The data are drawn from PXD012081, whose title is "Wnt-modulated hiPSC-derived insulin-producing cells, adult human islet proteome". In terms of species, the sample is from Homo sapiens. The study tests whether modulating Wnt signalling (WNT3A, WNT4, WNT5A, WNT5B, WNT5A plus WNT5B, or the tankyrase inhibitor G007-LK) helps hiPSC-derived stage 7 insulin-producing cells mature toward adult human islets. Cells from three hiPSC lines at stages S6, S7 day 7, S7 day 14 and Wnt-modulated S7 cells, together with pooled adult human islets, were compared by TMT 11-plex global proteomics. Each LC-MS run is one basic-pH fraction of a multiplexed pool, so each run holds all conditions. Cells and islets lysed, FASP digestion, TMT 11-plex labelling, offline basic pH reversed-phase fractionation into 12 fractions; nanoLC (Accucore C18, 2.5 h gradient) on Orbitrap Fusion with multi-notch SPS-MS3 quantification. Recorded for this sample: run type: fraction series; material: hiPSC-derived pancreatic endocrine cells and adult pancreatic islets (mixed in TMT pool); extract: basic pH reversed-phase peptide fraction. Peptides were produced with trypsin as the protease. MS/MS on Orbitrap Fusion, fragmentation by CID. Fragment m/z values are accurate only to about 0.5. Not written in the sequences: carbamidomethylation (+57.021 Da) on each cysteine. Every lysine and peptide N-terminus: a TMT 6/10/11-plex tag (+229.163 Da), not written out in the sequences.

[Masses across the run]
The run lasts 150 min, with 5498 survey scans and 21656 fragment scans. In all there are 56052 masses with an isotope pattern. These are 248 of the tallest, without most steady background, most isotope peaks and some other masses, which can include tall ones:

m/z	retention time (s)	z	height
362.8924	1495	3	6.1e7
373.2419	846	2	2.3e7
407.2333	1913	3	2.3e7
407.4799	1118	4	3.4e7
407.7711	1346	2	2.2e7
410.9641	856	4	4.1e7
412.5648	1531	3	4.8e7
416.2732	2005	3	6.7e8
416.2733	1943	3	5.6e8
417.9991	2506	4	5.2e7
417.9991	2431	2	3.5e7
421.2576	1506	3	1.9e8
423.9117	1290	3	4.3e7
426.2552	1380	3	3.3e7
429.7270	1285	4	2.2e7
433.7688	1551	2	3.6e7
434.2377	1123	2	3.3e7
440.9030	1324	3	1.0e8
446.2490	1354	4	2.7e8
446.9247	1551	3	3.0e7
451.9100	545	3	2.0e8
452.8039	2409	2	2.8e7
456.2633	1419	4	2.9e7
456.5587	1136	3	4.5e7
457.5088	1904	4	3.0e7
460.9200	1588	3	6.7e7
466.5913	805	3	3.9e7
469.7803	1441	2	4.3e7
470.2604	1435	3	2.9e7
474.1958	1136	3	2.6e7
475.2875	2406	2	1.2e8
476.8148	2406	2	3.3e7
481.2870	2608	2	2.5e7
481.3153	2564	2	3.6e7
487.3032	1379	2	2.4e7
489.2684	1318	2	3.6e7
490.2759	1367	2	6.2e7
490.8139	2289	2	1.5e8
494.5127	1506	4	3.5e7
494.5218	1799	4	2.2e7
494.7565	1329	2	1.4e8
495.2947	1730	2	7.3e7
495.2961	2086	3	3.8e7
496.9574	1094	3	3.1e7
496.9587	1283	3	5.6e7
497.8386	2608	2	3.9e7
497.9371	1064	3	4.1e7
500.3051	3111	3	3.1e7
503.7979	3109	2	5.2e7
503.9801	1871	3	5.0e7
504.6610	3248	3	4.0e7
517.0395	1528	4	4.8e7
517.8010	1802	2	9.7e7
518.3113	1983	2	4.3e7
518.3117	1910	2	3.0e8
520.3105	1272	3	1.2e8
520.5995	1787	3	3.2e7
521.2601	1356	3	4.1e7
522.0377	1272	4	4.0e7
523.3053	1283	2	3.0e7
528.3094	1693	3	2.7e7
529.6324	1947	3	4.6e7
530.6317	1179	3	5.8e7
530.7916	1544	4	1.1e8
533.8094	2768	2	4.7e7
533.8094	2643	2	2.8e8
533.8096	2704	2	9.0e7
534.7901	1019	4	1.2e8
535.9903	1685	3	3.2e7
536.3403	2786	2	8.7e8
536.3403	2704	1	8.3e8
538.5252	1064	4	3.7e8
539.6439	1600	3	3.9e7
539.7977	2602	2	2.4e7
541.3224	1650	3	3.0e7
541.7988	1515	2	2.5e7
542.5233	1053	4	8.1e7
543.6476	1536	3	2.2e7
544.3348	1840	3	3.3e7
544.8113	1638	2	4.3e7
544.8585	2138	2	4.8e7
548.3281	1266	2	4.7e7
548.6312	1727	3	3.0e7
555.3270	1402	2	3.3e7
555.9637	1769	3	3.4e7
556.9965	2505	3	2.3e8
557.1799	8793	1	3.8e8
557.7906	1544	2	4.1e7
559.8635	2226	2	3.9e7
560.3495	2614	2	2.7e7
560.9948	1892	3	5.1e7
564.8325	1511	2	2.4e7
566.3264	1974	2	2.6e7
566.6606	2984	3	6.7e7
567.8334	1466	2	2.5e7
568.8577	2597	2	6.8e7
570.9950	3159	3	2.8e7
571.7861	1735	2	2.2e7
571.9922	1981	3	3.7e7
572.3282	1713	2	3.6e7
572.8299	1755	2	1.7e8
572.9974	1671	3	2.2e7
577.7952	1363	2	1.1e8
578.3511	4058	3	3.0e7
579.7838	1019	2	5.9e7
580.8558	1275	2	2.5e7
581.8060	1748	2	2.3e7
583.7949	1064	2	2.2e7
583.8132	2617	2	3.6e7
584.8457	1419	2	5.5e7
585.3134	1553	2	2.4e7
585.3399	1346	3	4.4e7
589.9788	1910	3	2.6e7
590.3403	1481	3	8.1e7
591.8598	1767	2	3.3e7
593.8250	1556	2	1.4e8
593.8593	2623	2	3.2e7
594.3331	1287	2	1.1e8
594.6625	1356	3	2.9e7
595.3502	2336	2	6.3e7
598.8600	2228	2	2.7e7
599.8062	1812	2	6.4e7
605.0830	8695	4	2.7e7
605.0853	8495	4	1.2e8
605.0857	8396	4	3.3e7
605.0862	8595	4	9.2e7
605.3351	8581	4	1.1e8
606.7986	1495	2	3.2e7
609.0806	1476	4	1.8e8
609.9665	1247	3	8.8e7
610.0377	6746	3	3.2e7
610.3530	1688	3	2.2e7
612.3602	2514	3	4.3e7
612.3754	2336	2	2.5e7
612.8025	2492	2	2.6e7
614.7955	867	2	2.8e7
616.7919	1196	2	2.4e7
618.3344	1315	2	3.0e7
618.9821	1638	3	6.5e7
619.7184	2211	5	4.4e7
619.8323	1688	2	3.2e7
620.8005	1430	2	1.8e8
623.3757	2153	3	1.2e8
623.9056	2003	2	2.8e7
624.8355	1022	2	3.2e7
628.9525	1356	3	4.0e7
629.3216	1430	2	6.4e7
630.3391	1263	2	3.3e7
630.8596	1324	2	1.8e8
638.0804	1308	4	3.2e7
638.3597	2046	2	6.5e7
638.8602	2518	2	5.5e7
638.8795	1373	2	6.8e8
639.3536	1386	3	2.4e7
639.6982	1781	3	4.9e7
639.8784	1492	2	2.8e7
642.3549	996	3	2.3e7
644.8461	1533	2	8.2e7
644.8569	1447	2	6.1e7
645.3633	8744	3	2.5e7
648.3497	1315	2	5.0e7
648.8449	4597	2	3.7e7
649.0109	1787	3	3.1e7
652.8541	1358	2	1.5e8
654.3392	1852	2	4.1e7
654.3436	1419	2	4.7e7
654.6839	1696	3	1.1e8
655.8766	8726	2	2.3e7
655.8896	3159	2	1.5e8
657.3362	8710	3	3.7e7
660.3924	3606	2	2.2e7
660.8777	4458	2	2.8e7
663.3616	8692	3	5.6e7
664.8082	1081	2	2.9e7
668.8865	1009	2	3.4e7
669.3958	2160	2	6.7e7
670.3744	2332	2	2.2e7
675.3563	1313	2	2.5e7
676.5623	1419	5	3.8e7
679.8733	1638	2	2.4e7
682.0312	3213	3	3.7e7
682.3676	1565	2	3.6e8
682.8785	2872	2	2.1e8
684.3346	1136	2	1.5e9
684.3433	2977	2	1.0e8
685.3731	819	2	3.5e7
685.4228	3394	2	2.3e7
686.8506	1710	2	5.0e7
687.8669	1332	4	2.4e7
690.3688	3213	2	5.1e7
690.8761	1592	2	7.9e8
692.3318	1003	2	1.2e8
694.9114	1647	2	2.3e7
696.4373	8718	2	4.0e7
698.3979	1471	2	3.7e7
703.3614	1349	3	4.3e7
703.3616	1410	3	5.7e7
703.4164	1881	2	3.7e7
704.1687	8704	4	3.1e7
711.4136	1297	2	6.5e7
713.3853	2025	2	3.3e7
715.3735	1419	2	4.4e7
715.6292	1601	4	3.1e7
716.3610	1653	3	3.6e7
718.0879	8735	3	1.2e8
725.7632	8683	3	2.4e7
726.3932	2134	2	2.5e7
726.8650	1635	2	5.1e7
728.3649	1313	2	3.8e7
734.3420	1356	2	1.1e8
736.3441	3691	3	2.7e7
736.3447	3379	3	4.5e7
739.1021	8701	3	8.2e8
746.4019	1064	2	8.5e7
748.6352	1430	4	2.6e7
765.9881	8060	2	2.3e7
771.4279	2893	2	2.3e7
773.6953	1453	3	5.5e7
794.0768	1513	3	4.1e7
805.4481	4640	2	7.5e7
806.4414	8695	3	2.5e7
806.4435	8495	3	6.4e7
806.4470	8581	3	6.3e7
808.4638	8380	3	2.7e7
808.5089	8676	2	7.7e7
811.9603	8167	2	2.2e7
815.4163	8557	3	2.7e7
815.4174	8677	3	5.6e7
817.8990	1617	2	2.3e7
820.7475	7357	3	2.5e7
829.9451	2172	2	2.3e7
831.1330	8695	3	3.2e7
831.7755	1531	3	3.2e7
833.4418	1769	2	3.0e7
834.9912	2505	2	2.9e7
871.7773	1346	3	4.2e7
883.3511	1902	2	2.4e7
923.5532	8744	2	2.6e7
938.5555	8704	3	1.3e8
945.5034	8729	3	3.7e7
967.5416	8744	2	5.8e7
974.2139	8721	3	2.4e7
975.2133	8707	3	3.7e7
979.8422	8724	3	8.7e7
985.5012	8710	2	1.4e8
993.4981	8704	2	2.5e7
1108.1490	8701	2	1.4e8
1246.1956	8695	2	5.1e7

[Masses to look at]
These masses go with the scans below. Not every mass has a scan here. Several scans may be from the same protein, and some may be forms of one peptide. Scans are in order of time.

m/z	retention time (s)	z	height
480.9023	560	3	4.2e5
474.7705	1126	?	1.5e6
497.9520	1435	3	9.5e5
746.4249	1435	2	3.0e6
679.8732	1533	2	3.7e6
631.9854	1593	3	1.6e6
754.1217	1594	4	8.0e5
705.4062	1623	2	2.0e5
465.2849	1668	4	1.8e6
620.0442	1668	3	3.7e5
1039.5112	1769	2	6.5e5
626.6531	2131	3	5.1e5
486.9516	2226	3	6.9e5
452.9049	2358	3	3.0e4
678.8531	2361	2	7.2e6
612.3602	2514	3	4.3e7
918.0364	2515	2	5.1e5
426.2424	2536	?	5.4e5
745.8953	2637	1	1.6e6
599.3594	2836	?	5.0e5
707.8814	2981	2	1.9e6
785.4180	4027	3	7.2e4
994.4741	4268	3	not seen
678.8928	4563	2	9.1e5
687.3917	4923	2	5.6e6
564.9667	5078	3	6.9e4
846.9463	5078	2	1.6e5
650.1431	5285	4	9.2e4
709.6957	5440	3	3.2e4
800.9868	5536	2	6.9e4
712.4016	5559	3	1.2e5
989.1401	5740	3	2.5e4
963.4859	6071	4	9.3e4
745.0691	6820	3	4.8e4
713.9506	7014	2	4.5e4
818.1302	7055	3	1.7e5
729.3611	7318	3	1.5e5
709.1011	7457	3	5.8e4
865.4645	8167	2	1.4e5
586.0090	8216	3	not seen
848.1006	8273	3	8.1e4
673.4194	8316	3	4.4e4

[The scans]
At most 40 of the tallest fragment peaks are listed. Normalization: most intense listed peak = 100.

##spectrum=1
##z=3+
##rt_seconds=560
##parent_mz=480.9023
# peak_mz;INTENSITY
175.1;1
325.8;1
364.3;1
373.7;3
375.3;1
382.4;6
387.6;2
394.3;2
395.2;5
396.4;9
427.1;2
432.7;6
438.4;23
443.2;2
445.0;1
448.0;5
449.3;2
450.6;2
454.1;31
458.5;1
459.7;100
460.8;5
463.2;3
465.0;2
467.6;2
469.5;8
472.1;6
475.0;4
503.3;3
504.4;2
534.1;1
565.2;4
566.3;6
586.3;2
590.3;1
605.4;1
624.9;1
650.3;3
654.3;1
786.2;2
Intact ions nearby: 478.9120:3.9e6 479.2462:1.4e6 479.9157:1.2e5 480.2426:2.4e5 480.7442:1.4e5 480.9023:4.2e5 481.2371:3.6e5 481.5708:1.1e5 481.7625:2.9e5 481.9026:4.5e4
Peptide: YM[Oxidation]NHM[Oxidation]QSLR (confidence 0.90)
Fragment assignments: 396.4 is b4++, 475.0 is parent-H2O+++, 650.3 is y5, 503.3 is y4, 394.3 is y6++

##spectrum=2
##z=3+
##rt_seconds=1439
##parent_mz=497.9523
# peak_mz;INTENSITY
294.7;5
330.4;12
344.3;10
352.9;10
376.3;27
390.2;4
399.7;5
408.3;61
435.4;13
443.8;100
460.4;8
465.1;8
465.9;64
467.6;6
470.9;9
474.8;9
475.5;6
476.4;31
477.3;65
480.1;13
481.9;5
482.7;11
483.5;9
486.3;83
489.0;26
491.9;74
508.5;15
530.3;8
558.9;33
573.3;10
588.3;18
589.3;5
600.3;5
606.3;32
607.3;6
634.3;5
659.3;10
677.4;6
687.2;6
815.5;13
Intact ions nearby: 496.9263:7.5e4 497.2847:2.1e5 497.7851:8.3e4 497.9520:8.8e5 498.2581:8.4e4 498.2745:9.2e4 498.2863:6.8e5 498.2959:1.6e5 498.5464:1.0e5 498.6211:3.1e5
Peptide: ETLNQAETK (confidence 0.99)
Fragment assignments: 443.8 is b6++, 491.9 is parent-H2O+++, 477.3 is y2, 408.3 is b5++, 558.9 is b8++, 606.3 is y3, 376.3 is y1, 588.3 is y3-H2O, 815.5 is b5, 330.4 is y4-H2O++, 344.3 is b4++, 573.3 is b3, 677.4 is y4, 607.3 is y3 13C

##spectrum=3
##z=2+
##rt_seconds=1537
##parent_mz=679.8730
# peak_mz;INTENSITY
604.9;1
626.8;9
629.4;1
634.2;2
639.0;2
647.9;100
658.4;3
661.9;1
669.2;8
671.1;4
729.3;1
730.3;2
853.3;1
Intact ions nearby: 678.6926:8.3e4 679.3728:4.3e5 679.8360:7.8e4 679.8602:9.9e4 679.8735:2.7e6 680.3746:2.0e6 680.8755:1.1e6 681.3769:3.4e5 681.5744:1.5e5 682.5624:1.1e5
Peptide: M[Oxidation]EATGTFK (confidence 0.60)
Fragment assignments: 671.1 is parent-H2O++

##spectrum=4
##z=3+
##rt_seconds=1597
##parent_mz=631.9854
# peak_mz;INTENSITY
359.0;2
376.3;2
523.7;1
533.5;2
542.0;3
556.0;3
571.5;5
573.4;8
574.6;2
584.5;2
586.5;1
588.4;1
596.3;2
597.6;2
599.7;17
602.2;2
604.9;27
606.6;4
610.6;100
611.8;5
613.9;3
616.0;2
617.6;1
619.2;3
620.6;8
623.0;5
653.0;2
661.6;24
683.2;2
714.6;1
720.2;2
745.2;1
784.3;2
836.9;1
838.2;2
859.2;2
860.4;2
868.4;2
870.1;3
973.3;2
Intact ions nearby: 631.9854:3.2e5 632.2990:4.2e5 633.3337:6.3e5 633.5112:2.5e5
Peptide: ILDCQNHTCM[Oxidation]K (confidence 0.90)
Fragment assignments: 573.4 is y7-H2O++, 606.6 is b8++, 556.0 is b7++, 784.3 is y4, 683.2 is y3

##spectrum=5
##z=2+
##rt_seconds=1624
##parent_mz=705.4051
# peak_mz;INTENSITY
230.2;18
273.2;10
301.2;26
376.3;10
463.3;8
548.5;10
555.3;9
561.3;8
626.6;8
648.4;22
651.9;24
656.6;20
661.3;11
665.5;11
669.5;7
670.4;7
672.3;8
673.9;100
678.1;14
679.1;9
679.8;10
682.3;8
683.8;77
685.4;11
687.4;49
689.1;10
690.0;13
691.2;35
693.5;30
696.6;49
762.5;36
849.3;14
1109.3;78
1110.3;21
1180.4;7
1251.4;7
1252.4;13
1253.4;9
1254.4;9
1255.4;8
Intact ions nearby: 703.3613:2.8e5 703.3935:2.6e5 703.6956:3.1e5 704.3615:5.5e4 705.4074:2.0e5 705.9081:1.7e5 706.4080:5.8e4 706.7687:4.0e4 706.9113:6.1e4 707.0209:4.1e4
Peptide: APYSPTTSK (confidence 0.99)
Fragment assignments: 696.6 is parent-H2O++, 762.5 is y5, 301.2 is b1, 648.4 is b4, 665.5 is y4, 376.3 is y1, 273.2 is a1, 555.3 is y8++, 463.3 is y2, 561.3 is b3

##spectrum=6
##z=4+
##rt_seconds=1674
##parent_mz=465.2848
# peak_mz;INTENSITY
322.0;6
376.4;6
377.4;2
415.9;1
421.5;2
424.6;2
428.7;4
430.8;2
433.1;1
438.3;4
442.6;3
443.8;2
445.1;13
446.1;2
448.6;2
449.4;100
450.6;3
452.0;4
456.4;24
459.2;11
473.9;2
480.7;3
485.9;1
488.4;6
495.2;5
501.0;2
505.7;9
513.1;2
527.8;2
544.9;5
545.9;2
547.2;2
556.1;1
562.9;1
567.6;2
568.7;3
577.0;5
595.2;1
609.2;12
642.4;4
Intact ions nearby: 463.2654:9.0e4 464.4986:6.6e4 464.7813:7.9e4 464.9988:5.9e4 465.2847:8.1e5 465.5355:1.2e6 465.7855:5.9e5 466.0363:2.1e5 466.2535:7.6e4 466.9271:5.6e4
Peptide: KLM[Oxidation]QLQHEK (confidence 0.98)
Fragment assignments: 609.2 is b6++, 376.4 is y1, 642.4 is y3, 377.4 is y1 13C

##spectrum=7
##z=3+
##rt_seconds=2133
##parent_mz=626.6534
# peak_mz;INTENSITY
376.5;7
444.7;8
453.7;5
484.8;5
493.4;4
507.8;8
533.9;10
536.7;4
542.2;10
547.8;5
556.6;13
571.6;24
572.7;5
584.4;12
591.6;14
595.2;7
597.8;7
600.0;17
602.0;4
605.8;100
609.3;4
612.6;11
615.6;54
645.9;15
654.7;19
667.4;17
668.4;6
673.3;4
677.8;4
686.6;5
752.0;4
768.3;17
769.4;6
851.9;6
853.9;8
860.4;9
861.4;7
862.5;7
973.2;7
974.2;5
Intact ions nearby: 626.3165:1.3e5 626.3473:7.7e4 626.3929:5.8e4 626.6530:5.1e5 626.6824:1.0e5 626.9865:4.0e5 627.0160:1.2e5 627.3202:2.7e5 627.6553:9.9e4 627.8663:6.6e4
Peptide: ILDCQNHTCMK (confidence 0.98)
Fragment assignments: 605.8 is b8++, 571.6 is b3, 654.7 is y8++, 768.3 is y4 or y10++, 667.4 is y3, 376.5 is y1, 668.4 is y3 13C, 572.7 is b3 13C, 686.6 is b9++, 752.0 is b10++

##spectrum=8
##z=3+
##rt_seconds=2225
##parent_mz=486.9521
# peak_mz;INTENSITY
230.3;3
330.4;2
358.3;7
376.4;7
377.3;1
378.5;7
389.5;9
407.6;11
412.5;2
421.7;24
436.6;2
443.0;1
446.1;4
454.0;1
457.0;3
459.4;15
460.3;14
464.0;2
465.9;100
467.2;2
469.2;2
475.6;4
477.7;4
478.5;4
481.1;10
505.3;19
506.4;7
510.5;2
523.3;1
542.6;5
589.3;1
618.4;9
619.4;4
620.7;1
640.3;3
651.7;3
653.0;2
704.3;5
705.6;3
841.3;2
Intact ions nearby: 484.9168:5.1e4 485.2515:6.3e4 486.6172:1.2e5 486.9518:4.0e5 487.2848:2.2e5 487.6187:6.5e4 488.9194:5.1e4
Peptide: GAFLSYSQK (confidence 0.85)
Fragment assignments: 421.7 is y5++, 505.3 is b3, 481.1 is parent-H2O+++, 618.4 is b4, 506.4 is b3 13C, 376.4 is y1, 619.4 is b4 13C, 705.6 is b5, 377.3 is y1 13C

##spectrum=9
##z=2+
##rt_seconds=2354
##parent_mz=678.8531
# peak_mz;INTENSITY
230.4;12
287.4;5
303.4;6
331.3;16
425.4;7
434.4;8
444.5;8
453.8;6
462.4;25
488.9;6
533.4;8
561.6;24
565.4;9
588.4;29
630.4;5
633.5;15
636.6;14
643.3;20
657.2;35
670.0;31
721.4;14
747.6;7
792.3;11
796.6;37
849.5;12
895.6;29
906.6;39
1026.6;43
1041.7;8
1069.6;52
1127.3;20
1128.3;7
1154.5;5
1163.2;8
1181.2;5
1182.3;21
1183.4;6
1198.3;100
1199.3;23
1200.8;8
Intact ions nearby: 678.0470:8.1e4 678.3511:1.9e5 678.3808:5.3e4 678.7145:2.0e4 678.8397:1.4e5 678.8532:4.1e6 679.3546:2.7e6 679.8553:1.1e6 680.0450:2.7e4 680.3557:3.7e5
Peptide: TMVCAGGYIR (confidence 0.99)
Fragment assignments: 1069.6 is b8, 1026.6 is y9, 906.6 is b7, 796.6 is y7, 670.0 is parent-H2O++, 895.6 is y8, 462.4 is b2, 561.6 is b3, 331.3 is b1, 636.6 is y6, 721.4 is b4, 849.5 is b6, 565.4 is y5, 434.4 is a2 or y3-NH3, 444.5 is b2-H2O, 533.4 is a3, 303.4 is a1

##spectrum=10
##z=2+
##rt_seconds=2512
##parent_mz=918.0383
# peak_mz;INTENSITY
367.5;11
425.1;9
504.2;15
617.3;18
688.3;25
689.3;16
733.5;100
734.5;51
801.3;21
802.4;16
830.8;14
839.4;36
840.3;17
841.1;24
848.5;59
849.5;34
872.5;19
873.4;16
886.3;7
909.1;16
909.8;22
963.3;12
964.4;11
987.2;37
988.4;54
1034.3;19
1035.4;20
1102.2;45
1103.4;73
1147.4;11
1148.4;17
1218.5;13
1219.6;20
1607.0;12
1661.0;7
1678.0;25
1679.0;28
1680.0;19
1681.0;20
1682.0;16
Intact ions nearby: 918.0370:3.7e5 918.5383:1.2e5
Peptide: NCLALADDKK (confidence 0.99)
Fragment assignments: 733.5 is y2, 848.5 is y3, 734.5 is y2 13C, 1102.2 is b8, 987.2 is b7, 849.5 is y3 13C, 688.3 is b4, 909.8 is parent-NH3++, 801.3 is b5, 872.5 is b6, 1034.3 is y5, 617.3 is b3, 909.1 is parent-H2O++, 504.2 is b2, 1218.5 is y7, 963.3 is y4, 1147.4 is y6

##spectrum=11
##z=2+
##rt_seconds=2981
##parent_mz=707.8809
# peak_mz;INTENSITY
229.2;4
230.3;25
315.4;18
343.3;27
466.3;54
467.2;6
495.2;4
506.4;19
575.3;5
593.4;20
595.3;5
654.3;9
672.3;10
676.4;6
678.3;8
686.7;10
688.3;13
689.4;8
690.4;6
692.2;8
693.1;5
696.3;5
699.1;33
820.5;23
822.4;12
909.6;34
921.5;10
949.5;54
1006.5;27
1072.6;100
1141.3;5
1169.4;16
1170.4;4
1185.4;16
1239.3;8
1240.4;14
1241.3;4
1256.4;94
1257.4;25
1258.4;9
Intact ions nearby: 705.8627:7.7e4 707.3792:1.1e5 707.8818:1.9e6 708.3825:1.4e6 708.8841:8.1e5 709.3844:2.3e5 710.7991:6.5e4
Peptide: IYSLNEGYAR (confidence 0.99)
Fragment assignments: 1072.6 is y9, 466.3 is y4, 949.5 is b6, 909.6 is y8, 699.1 is parent-H2O++, 343.3 is b1, 1006.5 is b7, 820.5 is b5, 593.4 is b3, 506.4 is b2, 315.4 is a1, 822.4 is y7, 921.5 is a6, 692.2 is y6-NH3, 467.2 is y4 13C, 575.3 is b3-H2O, 595.3 is y5, 229.2 is y2-NH3

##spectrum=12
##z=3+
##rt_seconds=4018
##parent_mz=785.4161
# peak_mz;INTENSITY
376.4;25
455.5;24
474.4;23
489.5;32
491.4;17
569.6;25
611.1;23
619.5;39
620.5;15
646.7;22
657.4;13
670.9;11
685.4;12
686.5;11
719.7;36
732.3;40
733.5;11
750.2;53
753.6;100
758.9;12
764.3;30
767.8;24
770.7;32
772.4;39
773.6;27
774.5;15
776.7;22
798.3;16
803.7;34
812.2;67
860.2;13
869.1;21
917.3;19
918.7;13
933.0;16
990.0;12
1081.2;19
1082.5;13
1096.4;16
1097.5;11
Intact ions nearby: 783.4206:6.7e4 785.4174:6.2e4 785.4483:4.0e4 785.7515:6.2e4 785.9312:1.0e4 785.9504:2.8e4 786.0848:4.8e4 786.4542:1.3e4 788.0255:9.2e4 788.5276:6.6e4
Peptide: ADLQN[Deamidated]HLDTAQNALQDK (confidence 0.95)
Fragment assignments: 812.2 is b13++, 732.3 is y4, 619.5 is y3, 772.4 is b5, 719.7 is b11++, 803.7 is y5, 376.4 is y1, 569.6 is b8++, 455.5 is b6++, 474.4 is y2-NH3, 611.1 is b9-H2O++, 776.7 is b12++, 646.7 is b10-H2O++, 491.4 is y2, 933.0 is b15++, 620.5 is y3 13C, 657.4 is b4, 990.0 is b16++, 733.5 is y4 13C

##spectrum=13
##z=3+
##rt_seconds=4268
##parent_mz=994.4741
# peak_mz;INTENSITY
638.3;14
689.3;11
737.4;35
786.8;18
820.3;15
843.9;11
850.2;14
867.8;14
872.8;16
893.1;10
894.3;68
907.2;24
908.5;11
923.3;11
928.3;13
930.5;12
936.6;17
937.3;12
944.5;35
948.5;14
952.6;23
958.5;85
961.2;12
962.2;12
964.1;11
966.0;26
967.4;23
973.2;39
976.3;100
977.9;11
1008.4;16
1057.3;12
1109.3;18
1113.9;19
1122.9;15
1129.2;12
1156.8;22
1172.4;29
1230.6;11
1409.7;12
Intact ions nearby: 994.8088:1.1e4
Peptide: HTQEN[Deamidated]CETWGVNGETGTLVDM[Oxidation]K (confidence 0.60) / HTQ[Deamidated]ENCETWGVNGETGTLVDM[Oxidation]K (confidence 0.15)
The fragments leave the site open.
Fragment assignments for the first candidate: 737.4 is y4, 1172.4 is b19++, 1113.9 is b18-H2O++, 1109.3 is y8, 786.8 is b11++, 872.8 is b13++, 1008.4 is y7, 1122.9 is b18++, 638.3 is y3, 850.2 is y5, 937.3 is b14++, 1057.3 is b17-H2O++, 1129.2 is y18++ or b7, 1409.7 is y11, 843.9 is b12++

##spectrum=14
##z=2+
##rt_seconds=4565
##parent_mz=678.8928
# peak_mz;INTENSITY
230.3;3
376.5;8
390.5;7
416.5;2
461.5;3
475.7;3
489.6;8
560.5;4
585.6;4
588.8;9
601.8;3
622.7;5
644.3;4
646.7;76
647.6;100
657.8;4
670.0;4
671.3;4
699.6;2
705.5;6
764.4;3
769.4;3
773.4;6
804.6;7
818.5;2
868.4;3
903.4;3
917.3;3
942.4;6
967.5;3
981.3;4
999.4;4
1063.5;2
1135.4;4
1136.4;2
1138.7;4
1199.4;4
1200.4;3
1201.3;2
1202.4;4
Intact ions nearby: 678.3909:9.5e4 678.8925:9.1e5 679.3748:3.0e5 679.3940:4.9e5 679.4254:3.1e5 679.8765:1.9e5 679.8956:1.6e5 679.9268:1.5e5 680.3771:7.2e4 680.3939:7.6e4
Peptide: CVVM[Oxidation]FVK (confidence 0.90)
Fragment assignments: 588.8 is b3, 489.6 is b2, 376.5 is y1, 390.5 is b1, 622.7 is y3, 475.7 is y2, 461.5 is a2

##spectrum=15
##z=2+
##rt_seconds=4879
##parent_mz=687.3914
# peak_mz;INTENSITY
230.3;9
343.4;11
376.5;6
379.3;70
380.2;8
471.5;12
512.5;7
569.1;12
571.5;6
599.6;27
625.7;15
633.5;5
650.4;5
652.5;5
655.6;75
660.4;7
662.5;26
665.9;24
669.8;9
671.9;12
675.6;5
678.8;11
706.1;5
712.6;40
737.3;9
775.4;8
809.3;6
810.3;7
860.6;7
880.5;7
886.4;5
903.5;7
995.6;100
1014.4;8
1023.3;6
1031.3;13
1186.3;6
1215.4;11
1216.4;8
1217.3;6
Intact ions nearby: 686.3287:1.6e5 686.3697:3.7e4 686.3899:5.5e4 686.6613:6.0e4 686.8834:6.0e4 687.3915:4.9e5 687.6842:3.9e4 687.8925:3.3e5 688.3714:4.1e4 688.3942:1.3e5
Peptide: LQQLPADFGR (confidence 0.99)
Fragment assignments: 995.6 is b7, 379.3 is y3, 712.6 is b4, 599.6 is b3, 662.5 is y6, 471.5 is b2, 678.8 is parent-H2O++, 343.4 is b1, 380.2 is y3 13C, 775.4 is y7, 903.5 is y8, 880.5 is b6, 571.5 is a3, 886.4 is y8-NH3

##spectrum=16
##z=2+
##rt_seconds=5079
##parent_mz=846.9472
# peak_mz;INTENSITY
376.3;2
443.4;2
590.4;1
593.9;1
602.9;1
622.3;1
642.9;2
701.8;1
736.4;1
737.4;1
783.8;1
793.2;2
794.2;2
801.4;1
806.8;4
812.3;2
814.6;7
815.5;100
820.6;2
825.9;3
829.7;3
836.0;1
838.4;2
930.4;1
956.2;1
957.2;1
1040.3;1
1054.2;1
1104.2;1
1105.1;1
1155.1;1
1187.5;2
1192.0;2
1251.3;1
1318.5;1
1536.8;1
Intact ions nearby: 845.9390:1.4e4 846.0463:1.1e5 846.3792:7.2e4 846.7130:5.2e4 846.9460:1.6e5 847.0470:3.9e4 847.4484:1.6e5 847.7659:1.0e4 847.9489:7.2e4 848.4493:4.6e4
Peptide: NVFM[Oxidation]YGCSIK (confidence 0.90)
Fragment assignments: none

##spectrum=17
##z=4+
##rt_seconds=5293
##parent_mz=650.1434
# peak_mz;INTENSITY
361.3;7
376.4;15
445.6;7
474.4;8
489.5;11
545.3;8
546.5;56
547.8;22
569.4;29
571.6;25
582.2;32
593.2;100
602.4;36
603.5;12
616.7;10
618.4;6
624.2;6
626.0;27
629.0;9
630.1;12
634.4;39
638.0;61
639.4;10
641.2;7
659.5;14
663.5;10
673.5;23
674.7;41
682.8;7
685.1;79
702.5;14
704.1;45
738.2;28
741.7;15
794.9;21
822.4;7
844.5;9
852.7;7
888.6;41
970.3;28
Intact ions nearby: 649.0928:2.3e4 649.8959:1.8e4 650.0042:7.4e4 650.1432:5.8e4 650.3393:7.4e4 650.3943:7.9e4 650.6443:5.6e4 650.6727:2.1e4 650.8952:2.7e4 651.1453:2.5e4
Peptide: M[Oxidation]KDKGEIAQAYIGLK (confidence 0.99)
Fragment assignments: 685.1 is b12+++, 546.5 is y3, 704.1 is b13+++, 888.6 is b10++, 569.4 is b9+++, 970.3 is b11++, 376.4 is y1, 659.5 is y4, 489.5 is y2, 822.4 is y5

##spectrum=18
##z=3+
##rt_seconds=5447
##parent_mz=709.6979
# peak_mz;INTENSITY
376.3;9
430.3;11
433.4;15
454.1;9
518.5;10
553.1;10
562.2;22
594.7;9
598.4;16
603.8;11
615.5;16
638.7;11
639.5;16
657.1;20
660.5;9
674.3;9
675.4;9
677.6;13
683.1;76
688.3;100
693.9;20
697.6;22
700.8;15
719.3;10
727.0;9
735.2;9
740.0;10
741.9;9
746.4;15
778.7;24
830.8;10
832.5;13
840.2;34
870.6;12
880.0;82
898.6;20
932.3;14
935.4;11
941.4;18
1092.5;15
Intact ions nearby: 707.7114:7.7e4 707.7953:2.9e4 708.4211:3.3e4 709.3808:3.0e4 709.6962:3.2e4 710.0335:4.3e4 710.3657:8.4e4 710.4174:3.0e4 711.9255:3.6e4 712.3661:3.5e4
Peptide: VQAELQHCWALQMQR (confidence 0.99)
Fragment assignments: 562.2 is y4, 898.6 is b6, 598.4 is b8++, 615.5 is y9++, 746.4 is y6, 1092.5 is y8, 932.3 is y7, 518.5 is b7++, 675.4 is y5, 727.0 is b10++

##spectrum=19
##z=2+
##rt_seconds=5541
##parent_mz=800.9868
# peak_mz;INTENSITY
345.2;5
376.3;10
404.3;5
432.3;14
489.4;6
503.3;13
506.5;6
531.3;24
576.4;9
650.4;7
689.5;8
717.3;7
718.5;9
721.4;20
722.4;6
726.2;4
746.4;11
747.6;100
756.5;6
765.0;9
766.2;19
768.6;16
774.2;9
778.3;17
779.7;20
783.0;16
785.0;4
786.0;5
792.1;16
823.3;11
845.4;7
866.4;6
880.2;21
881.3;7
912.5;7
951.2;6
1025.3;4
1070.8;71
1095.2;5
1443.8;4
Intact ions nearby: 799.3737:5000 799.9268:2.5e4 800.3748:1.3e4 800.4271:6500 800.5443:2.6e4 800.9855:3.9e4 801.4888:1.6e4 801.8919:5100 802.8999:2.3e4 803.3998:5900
Peptide: DSVPQGVISLK (confidence 0.99)
Fragment assignments: 1070.8 is y8, 531.3 is b3, 792.1 is parent-H2O++, 432.3 is b2, 503.3 is a3, 376.3 is y1, 576.4 is y3, 689.5 is y4, 912.5 is b7, 489.4 is y2, 756.5 is b5, 345.2 is b1, 404.3 is a2

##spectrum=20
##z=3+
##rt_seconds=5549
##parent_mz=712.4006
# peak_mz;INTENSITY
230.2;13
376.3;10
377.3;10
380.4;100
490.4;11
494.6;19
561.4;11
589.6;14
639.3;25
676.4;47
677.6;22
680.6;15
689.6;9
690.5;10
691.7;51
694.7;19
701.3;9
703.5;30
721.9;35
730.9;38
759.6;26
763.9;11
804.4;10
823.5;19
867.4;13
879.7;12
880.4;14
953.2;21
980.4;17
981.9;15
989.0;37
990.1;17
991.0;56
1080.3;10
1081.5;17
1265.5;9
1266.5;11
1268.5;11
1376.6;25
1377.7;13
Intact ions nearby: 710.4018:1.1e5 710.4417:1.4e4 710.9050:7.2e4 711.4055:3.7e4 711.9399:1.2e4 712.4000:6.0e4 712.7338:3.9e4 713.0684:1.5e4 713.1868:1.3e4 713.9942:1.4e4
Peptide: FLADQQSEIDGLKGR (confidence 0.99)
Fragment assignments: 380.4 is y5++, 676.4 is b4, 730.9 is y11++, 759.6 is y5, 1376.6 is b10, 677.6 is b4 13C, 494.6 is y7++, 823.5 is y13++, 880.4 is y14++, 589.6 is y3, 1377.7 is b10 13C, 561.4 is b3, 490.4 is b2, 377.3 is b1, 804.4 is b5

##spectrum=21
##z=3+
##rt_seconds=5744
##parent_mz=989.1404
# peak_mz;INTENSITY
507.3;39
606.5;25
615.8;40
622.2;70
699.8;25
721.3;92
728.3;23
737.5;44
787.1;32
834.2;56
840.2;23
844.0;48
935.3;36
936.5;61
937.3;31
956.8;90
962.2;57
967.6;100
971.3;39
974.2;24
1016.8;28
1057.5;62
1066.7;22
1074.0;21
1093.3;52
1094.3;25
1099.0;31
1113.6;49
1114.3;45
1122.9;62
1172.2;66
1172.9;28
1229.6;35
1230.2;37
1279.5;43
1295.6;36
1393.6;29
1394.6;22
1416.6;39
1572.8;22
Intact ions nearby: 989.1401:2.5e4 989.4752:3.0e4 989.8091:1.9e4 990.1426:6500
Peptide: HTQEN[Deamidated]CETWGVNGETGTLVDMK (confidence 0.75) / HTQ[Deamidated]ENCETWGVNGETGTLVDMK (confidence 0.15)
The fragments leave the site open.
Fragment assignments for the first candidate: 721.3 is y4, 622.2 is y3, 1172.2 is b19++, 1122.9 is b18++, 936.5 is b14++, 834.2 is y5, 1093.3 is y8, 844.0 is b12++, 1279.5 is y10, 615.8 is b8++, 507.3 is y2, 1416.6 is b9, 1230.2 is b8 or b20++, 1295.6 is b21++, 935.3 is y6, 787.1 is b11++, 1393.6 is y11, 699.8 is b9-H2O++, 1094.3 is y8 13C, 728.3 is b10-H2O++, 840.2 is b5, 1394.6 is y11 13C, 1066.7 is b17++, 1572.8 is b11

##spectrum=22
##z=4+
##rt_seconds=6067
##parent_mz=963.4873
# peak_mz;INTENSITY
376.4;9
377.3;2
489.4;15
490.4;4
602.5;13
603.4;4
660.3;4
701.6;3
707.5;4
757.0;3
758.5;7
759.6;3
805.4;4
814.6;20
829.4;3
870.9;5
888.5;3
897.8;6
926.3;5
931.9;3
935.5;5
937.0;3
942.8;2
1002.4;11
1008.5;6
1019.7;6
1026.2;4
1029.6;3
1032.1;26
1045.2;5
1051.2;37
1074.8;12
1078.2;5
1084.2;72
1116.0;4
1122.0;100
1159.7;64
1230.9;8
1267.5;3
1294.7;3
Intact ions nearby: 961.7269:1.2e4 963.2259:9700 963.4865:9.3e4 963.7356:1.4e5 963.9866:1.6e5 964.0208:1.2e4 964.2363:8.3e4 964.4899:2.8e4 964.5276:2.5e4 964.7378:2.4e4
Peptide: HTEVLPAEEENDSLGADGTHGAGAM[Oxidation]ESAAGVLIK (confidence 0.90)
Fragment assignments: 1084.2 is b31+++, 1051.2 is b30+++, 1032.1 is b29+++, 489.4 is y2, 602.5 is y3, 376.4 is y1, 1230.9 is b22++, 758.5 is y5, 490.4 is y2 13C, 603.4 is y3 13C, 759.6 is y5 13C, 1029.6 is y20++, 1294.7 is b24++, 701.6 is y4, 377.3 is y1 13C

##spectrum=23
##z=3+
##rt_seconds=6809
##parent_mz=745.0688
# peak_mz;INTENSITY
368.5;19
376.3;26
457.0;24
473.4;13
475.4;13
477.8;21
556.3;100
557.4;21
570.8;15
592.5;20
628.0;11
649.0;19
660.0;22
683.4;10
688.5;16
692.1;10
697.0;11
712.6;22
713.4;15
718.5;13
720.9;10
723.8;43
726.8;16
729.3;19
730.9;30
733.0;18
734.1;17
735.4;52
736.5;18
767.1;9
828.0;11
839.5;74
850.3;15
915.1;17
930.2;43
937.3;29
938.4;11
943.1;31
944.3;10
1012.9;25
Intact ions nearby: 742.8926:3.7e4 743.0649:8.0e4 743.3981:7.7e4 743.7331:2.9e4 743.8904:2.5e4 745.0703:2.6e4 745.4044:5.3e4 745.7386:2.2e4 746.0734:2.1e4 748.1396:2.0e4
Peptide: NLVPM[Oxidation]DPNGLSDPYVK (confidence 0.99)
Fragment assignments: 556.3 is b3, 839.5 is y13++, 735.4 is y4, 937.3 is y6, 376.3 is y1, 660.0 is y10++, 557.4 is b3 13C, 592.5 is b9++, 649.0 is b10++, 736.5 is y4 13C, 850.3 is y5, 475.4 is y2, 938.4 is y6 13C, 683.4 is b11-H2O++

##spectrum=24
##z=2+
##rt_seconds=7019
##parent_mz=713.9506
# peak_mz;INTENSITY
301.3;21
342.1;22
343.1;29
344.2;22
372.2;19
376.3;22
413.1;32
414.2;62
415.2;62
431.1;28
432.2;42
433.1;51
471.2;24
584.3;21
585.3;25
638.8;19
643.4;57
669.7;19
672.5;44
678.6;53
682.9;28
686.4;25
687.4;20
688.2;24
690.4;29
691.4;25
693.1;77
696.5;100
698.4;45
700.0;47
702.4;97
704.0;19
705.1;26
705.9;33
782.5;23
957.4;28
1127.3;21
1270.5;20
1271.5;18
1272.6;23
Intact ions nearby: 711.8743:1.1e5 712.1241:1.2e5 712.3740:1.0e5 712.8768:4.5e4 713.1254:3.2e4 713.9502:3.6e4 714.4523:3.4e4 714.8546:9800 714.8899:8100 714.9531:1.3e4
Peptide: AAVISQLQVLR (confidence 0.90)
Fragment assignments: 705.9 is parent-NH3++, 705.1 is parent-H2O++, 471.2 is b3, 782.5 is b6-NH3, 584.3 is b4, 301.3 is b1, 372.2 is b2

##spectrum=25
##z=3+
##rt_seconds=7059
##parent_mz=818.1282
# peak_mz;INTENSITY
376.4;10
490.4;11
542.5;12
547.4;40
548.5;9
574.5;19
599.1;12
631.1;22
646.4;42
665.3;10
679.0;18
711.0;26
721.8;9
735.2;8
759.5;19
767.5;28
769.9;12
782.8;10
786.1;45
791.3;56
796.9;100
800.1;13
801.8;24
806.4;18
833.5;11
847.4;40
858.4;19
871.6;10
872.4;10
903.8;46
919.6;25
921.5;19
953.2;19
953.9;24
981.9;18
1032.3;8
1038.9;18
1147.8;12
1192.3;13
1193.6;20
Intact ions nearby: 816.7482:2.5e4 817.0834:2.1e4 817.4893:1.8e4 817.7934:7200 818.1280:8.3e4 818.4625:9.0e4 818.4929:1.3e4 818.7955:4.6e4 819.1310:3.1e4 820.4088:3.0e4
Peptide: KM[Oxidation]LGNEICLCIVGNK (confidence 0.99)
Fragment assignments: 903.8 is b11++, 646.4 is y4, 547.4 is y3, 847.4 is b3 or b10++, 767.5 is b9++, 711.0 is b8++, 919.6 is y6, 953.9 is b12++, 631.1 is b7++, 759.5 is y5, 574.5 is b6++, 981.9 is b13++, 1147.8 is b6, 490.4 is y2, 376.4 is y1, 548.5 is y3 13C

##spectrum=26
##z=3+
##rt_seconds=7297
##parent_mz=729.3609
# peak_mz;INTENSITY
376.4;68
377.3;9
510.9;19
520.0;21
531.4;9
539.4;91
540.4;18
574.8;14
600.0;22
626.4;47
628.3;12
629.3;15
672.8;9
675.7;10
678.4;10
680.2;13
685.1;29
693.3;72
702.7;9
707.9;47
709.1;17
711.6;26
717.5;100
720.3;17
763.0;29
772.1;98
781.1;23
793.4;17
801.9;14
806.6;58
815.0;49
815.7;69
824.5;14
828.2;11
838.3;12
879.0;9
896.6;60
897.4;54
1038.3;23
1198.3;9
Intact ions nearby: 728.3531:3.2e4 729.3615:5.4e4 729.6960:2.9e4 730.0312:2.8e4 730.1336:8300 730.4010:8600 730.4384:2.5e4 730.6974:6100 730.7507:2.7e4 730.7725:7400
Peptide: TSLFCSLCCTTSYK (confidence 0.99)
Fragment assignments: 772.1 is b11-H2O++, 539.4 is y2, 376.4 is y1, 626.4 is y3, 781.1 is b11++, 600.0 is b8++, 520.0 is b7++, 510.9 is b7-H2O++, 540.4 is y2 13C, 824.5 is b12++, 574.8 is y7++, 680.2 is b9++, 838.3 is b5, 828.2 is y5 or y11++, 678.4 is b4, 531.4 is b3, 377.3 is y1 13C

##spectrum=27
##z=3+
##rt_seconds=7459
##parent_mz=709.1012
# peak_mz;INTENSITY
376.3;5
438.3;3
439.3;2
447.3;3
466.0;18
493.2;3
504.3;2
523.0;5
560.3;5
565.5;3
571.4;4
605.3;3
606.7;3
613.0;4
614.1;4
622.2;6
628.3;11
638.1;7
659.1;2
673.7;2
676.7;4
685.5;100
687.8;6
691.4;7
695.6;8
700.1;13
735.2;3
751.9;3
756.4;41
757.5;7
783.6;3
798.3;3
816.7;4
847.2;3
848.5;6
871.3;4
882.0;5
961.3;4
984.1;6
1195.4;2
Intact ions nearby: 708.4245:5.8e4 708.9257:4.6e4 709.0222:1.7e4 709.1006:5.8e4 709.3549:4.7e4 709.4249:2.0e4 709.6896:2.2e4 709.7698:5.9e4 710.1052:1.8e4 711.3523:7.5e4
Peptide: DLKDNPLDPVLAK (confidence 0.99)
Fragment assignments: 685.5 is b8++, 756.4 is y5, 466.0 is b4++, 628.3 is b7++, 757.5 is y5 13C, 376.3 is y1, 560.3 is y3, 871.3 is y6, 571.4 is b6++, 447.3 is y2, 783.6 is b10++

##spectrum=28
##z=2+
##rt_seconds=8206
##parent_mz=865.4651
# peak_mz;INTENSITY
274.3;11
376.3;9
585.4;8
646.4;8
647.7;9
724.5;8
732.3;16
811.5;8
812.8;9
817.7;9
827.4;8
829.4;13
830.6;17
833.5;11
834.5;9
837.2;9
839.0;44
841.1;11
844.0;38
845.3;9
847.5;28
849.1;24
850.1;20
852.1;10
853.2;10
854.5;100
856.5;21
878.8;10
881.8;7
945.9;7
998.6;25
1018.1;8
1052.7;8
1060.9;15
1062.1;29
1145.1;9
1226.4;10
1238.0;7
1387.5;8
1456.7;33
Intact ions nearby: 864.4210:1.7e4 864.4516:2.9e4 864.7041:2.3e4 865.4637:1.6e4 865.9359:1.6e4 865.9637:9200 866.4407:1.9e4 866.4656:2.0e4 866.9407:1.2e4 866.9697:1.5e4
Peptide: IIEGLQDLDDDVR (confidence 0.99)
Fragment assignments: 1456.7 is b11, 847.5 is y7, 998.6 is b7, 856.5 is parent-H2O++, 732.3 is y6, 829.4 is y7-H2O, 274.3 is y2, 585.4 is b3, 1387.5 is y12

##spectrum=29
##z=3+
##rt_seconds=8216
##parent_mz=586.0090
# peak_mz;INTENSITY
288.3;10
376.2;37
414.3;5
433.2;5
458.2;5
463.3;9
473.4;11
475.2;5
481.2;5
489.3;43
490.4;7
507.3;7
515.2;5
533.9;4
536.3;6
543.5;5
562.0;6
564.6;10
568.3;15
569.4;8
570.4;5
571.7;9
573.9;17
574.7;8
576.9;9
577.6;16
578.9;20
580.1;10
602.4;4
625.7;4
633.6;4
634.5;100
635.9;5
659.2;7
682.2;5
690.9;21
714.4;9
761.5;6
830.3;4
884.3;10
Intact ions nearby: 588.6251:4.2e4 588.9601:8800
Peptide: SRESSPSHGLLK (confidence 0.99)
Fragment assignments: 634.5 is b10++, 489.3 is y2, 376.2 is y1, 690.9 is b11++, 577.6 is b9++ or y9++, 473.4 is b2, 490.4 is y2 13C

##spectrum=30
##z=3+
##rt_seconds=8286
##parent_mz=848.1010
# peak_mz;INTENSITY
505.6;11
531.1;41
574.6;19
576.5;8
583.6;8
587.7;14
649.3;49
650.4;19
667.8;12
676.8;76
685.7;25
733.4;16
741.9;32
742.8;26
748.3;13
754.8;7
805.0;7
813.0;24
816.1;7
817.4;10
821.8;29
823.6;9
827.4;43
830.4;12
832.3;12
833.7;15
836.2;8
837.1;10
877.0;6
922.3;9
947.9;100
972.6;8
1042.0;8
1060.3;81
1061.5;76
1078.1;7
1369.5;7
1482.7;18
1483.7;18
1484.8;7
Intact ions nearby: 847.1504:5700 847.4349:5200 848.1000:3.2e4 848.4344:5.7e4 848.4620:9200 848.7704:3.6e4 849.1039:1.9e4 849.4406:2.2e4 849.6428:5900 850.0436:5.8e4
Peptide: VGYGTSQSCSLLPSQVPFETR (confidence 0.90)
Fragment assignments: 947.9 is b16++, 1060.3 is y9, 649.3 is y5, 531.1 is y9++ or b3-H2O, 741.9 is b12++, 685.7 is b11++, 650.4 is y5 13C, 1483.7 is b12 13C, 1482.7 is b12, 833.7 is b14++, 587.7 is y10++, 748.3 is y6, 922.3 is b7, 1369.5 is b11

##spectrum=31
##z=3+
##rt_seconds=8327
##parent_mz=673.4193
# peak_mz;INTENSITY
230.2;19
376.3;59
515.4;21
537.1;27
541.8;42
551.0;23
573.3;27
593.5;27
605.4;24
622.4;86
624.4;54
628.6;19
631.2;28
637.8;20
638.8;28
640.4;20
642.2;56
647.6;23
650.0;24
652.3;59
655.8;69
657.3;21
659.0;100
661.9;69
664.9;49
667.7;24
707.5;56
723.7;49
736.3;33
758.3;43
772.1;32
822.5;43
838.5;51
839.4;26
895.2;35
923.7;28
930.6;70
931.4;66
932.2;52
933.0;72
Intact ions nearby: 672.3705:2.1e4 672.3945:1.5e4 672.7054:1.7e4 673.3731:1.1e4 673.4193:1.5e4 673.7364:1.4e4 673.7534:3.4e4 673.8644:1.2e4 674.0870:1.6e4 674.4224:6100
Peptide: LTEYPLVINTLKR (confidence 0.90)
Fragment assignments: 642.2 is y9++, 838.5 is y12++, 723.7 is y10++, 736.3 is b4, 537.1 is y7++, 573.3 is b3, 593.5 is y8++, 667.7 is parent-H2O+++, 515.4 is y2-NH3

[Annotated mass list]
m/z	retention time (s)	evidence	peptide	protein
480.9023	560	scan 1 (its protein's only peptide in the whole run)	YM[Oxidation]NHM[Oxidation]QSLR	ARIH1 (rests on one peptide)
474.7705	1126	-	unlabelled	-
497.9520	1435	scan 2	ETLNQAETK	TPR
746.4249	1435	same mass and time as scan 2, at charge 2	ETLNQAETK	TPR
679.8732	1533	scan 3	M[Oxidation]EATGTFK (uncertain)	SLC27A6, if the peptide is right
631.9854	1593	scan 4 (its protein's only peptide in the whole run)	ILDCQNHTCM[Oxidation]K	NFXL1 (rests on one peptide)
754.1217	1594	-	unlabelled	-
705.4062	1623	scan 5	APYSPTTSK	VCPIP1
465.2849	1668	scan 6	KLM[Oxidation]QLQHEK	CCDC6
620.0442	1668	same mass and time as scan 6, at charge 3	KLM[Oxidation]QLQHEK	CCDC6
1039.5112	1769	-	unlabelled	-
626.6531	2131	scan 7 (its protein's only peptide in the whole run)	ILDCQNHTCMK	NFXL1 (rests on one peptide)
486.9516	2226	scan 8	GAFLSYSQK	POLR1A
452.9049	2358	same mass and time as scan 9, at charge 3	TMVCAGGYIR	CELA3A
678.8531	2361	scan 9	TMVCAGGYIR	CELA3A
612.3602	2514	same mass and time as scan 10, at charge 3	NCLALADDKK	MACROH2A1 (or a close relative)
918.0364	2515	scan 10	NCLALADDKK	MACROH2A1 (or a close relative)
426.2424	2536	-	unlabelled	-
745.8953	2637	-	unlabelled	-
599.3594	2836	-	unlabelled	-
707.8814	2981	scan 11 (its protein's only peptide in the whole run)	IYSLNEGYAR	FBP1 (rests on one peptide)
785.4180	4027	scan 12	ADLQN[Deamidated]HLDTAQNALQDK	EEA1
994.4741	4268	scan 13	HTQEN[Deamidated]CETWGVNGETGTLVDM[Oxidation]K (uncertain)	CCT3, if the peptide is right
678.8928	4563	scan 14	CVVM[Oxidation]FVK	PBRM1
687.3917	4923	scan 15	LQQLPADFGR	LRRC59
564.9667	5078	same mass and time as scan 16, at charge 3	NVFM[Oxidation]YGCSIK	AGTPBP1
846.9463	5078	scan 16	NVFM[Oxidation]YGCSIK	AGTPBP1
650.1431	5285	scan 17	M[Oxidation]KDKGEIAQAYIGLK	MYO5A
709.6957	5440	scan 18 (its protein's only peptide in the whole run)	VQAELQHCWALQMQR	TUBGCP4 (rests on one peptide)
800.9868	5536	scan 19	DSVPQGVISLK	SLC27A6
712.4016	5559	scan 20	FLADQQSEIDGLKGR	TPR
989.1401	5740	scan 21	HTQEN[Deamidated]CETWGVNGETGTLVDMK (site uncertain)	CCT3
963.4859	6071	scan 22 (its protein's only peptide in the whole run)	HTEVLPAEEENDSLGADGTHGAGAM[Oxidation]ESAAGVLIK	EDC4 (rests on one peptide)
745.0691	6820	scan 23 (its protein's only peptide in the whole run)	NLVPM[Oxidation]DPNGLSDPYVK	PRKCB (rests on one peptide)
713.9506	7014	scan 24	AAVISQLQVLR	SLC27A6
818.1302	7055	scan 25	KM[Oxidation]LGNEICLCIVGNK	RAB21
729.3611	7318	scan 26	TSLFCSLCCTTSYK	ZMYM3
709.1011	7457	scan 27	DLKDNPLDPVLAK	LRRC59
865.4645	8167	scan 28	IIEGLQDLDDDVR	BTAF1
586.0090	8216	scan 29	SRESSPSHGLLK	VCPIP1
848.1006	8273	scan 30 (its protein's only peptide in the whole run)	VGYGTSQSCSLLPSQVPFETR	MTMR3 (rests on one peptide)
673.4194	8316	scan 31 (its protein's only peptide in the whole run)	LTEYPLVINTLKR	DPY19L1 (rests on one peptide)

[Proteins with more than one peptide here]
- Scans 2 and 20: 2 peptides of Nucleoprotein TPR (TPR, P12270). These scans cover residues 28-42 and 1481-1489 of its 2363 residues.
- Scans 5 and 29: 2 peptides of Deubiquitinating protein VCPIP1 (VCPIP1, Q96JH7). These scans cover residues 765-773 and 994-1005 of its 1222 residues.
- Scans 15 and 27: 2 peptides of Leucine-rich repeat-containing protein 59 (LRRC59, Q96AG4). These scans cover residues 74-83 and 114-126 of its 307 residues.
- Scans 19 and 24: 2 peptides of Long-chain fatty acid transport protein 6 (SLC27A6, Q9Y2P4). These scans cover residues 184-194 and 233-243 of its 619 residues. Scan 3 may belong here too.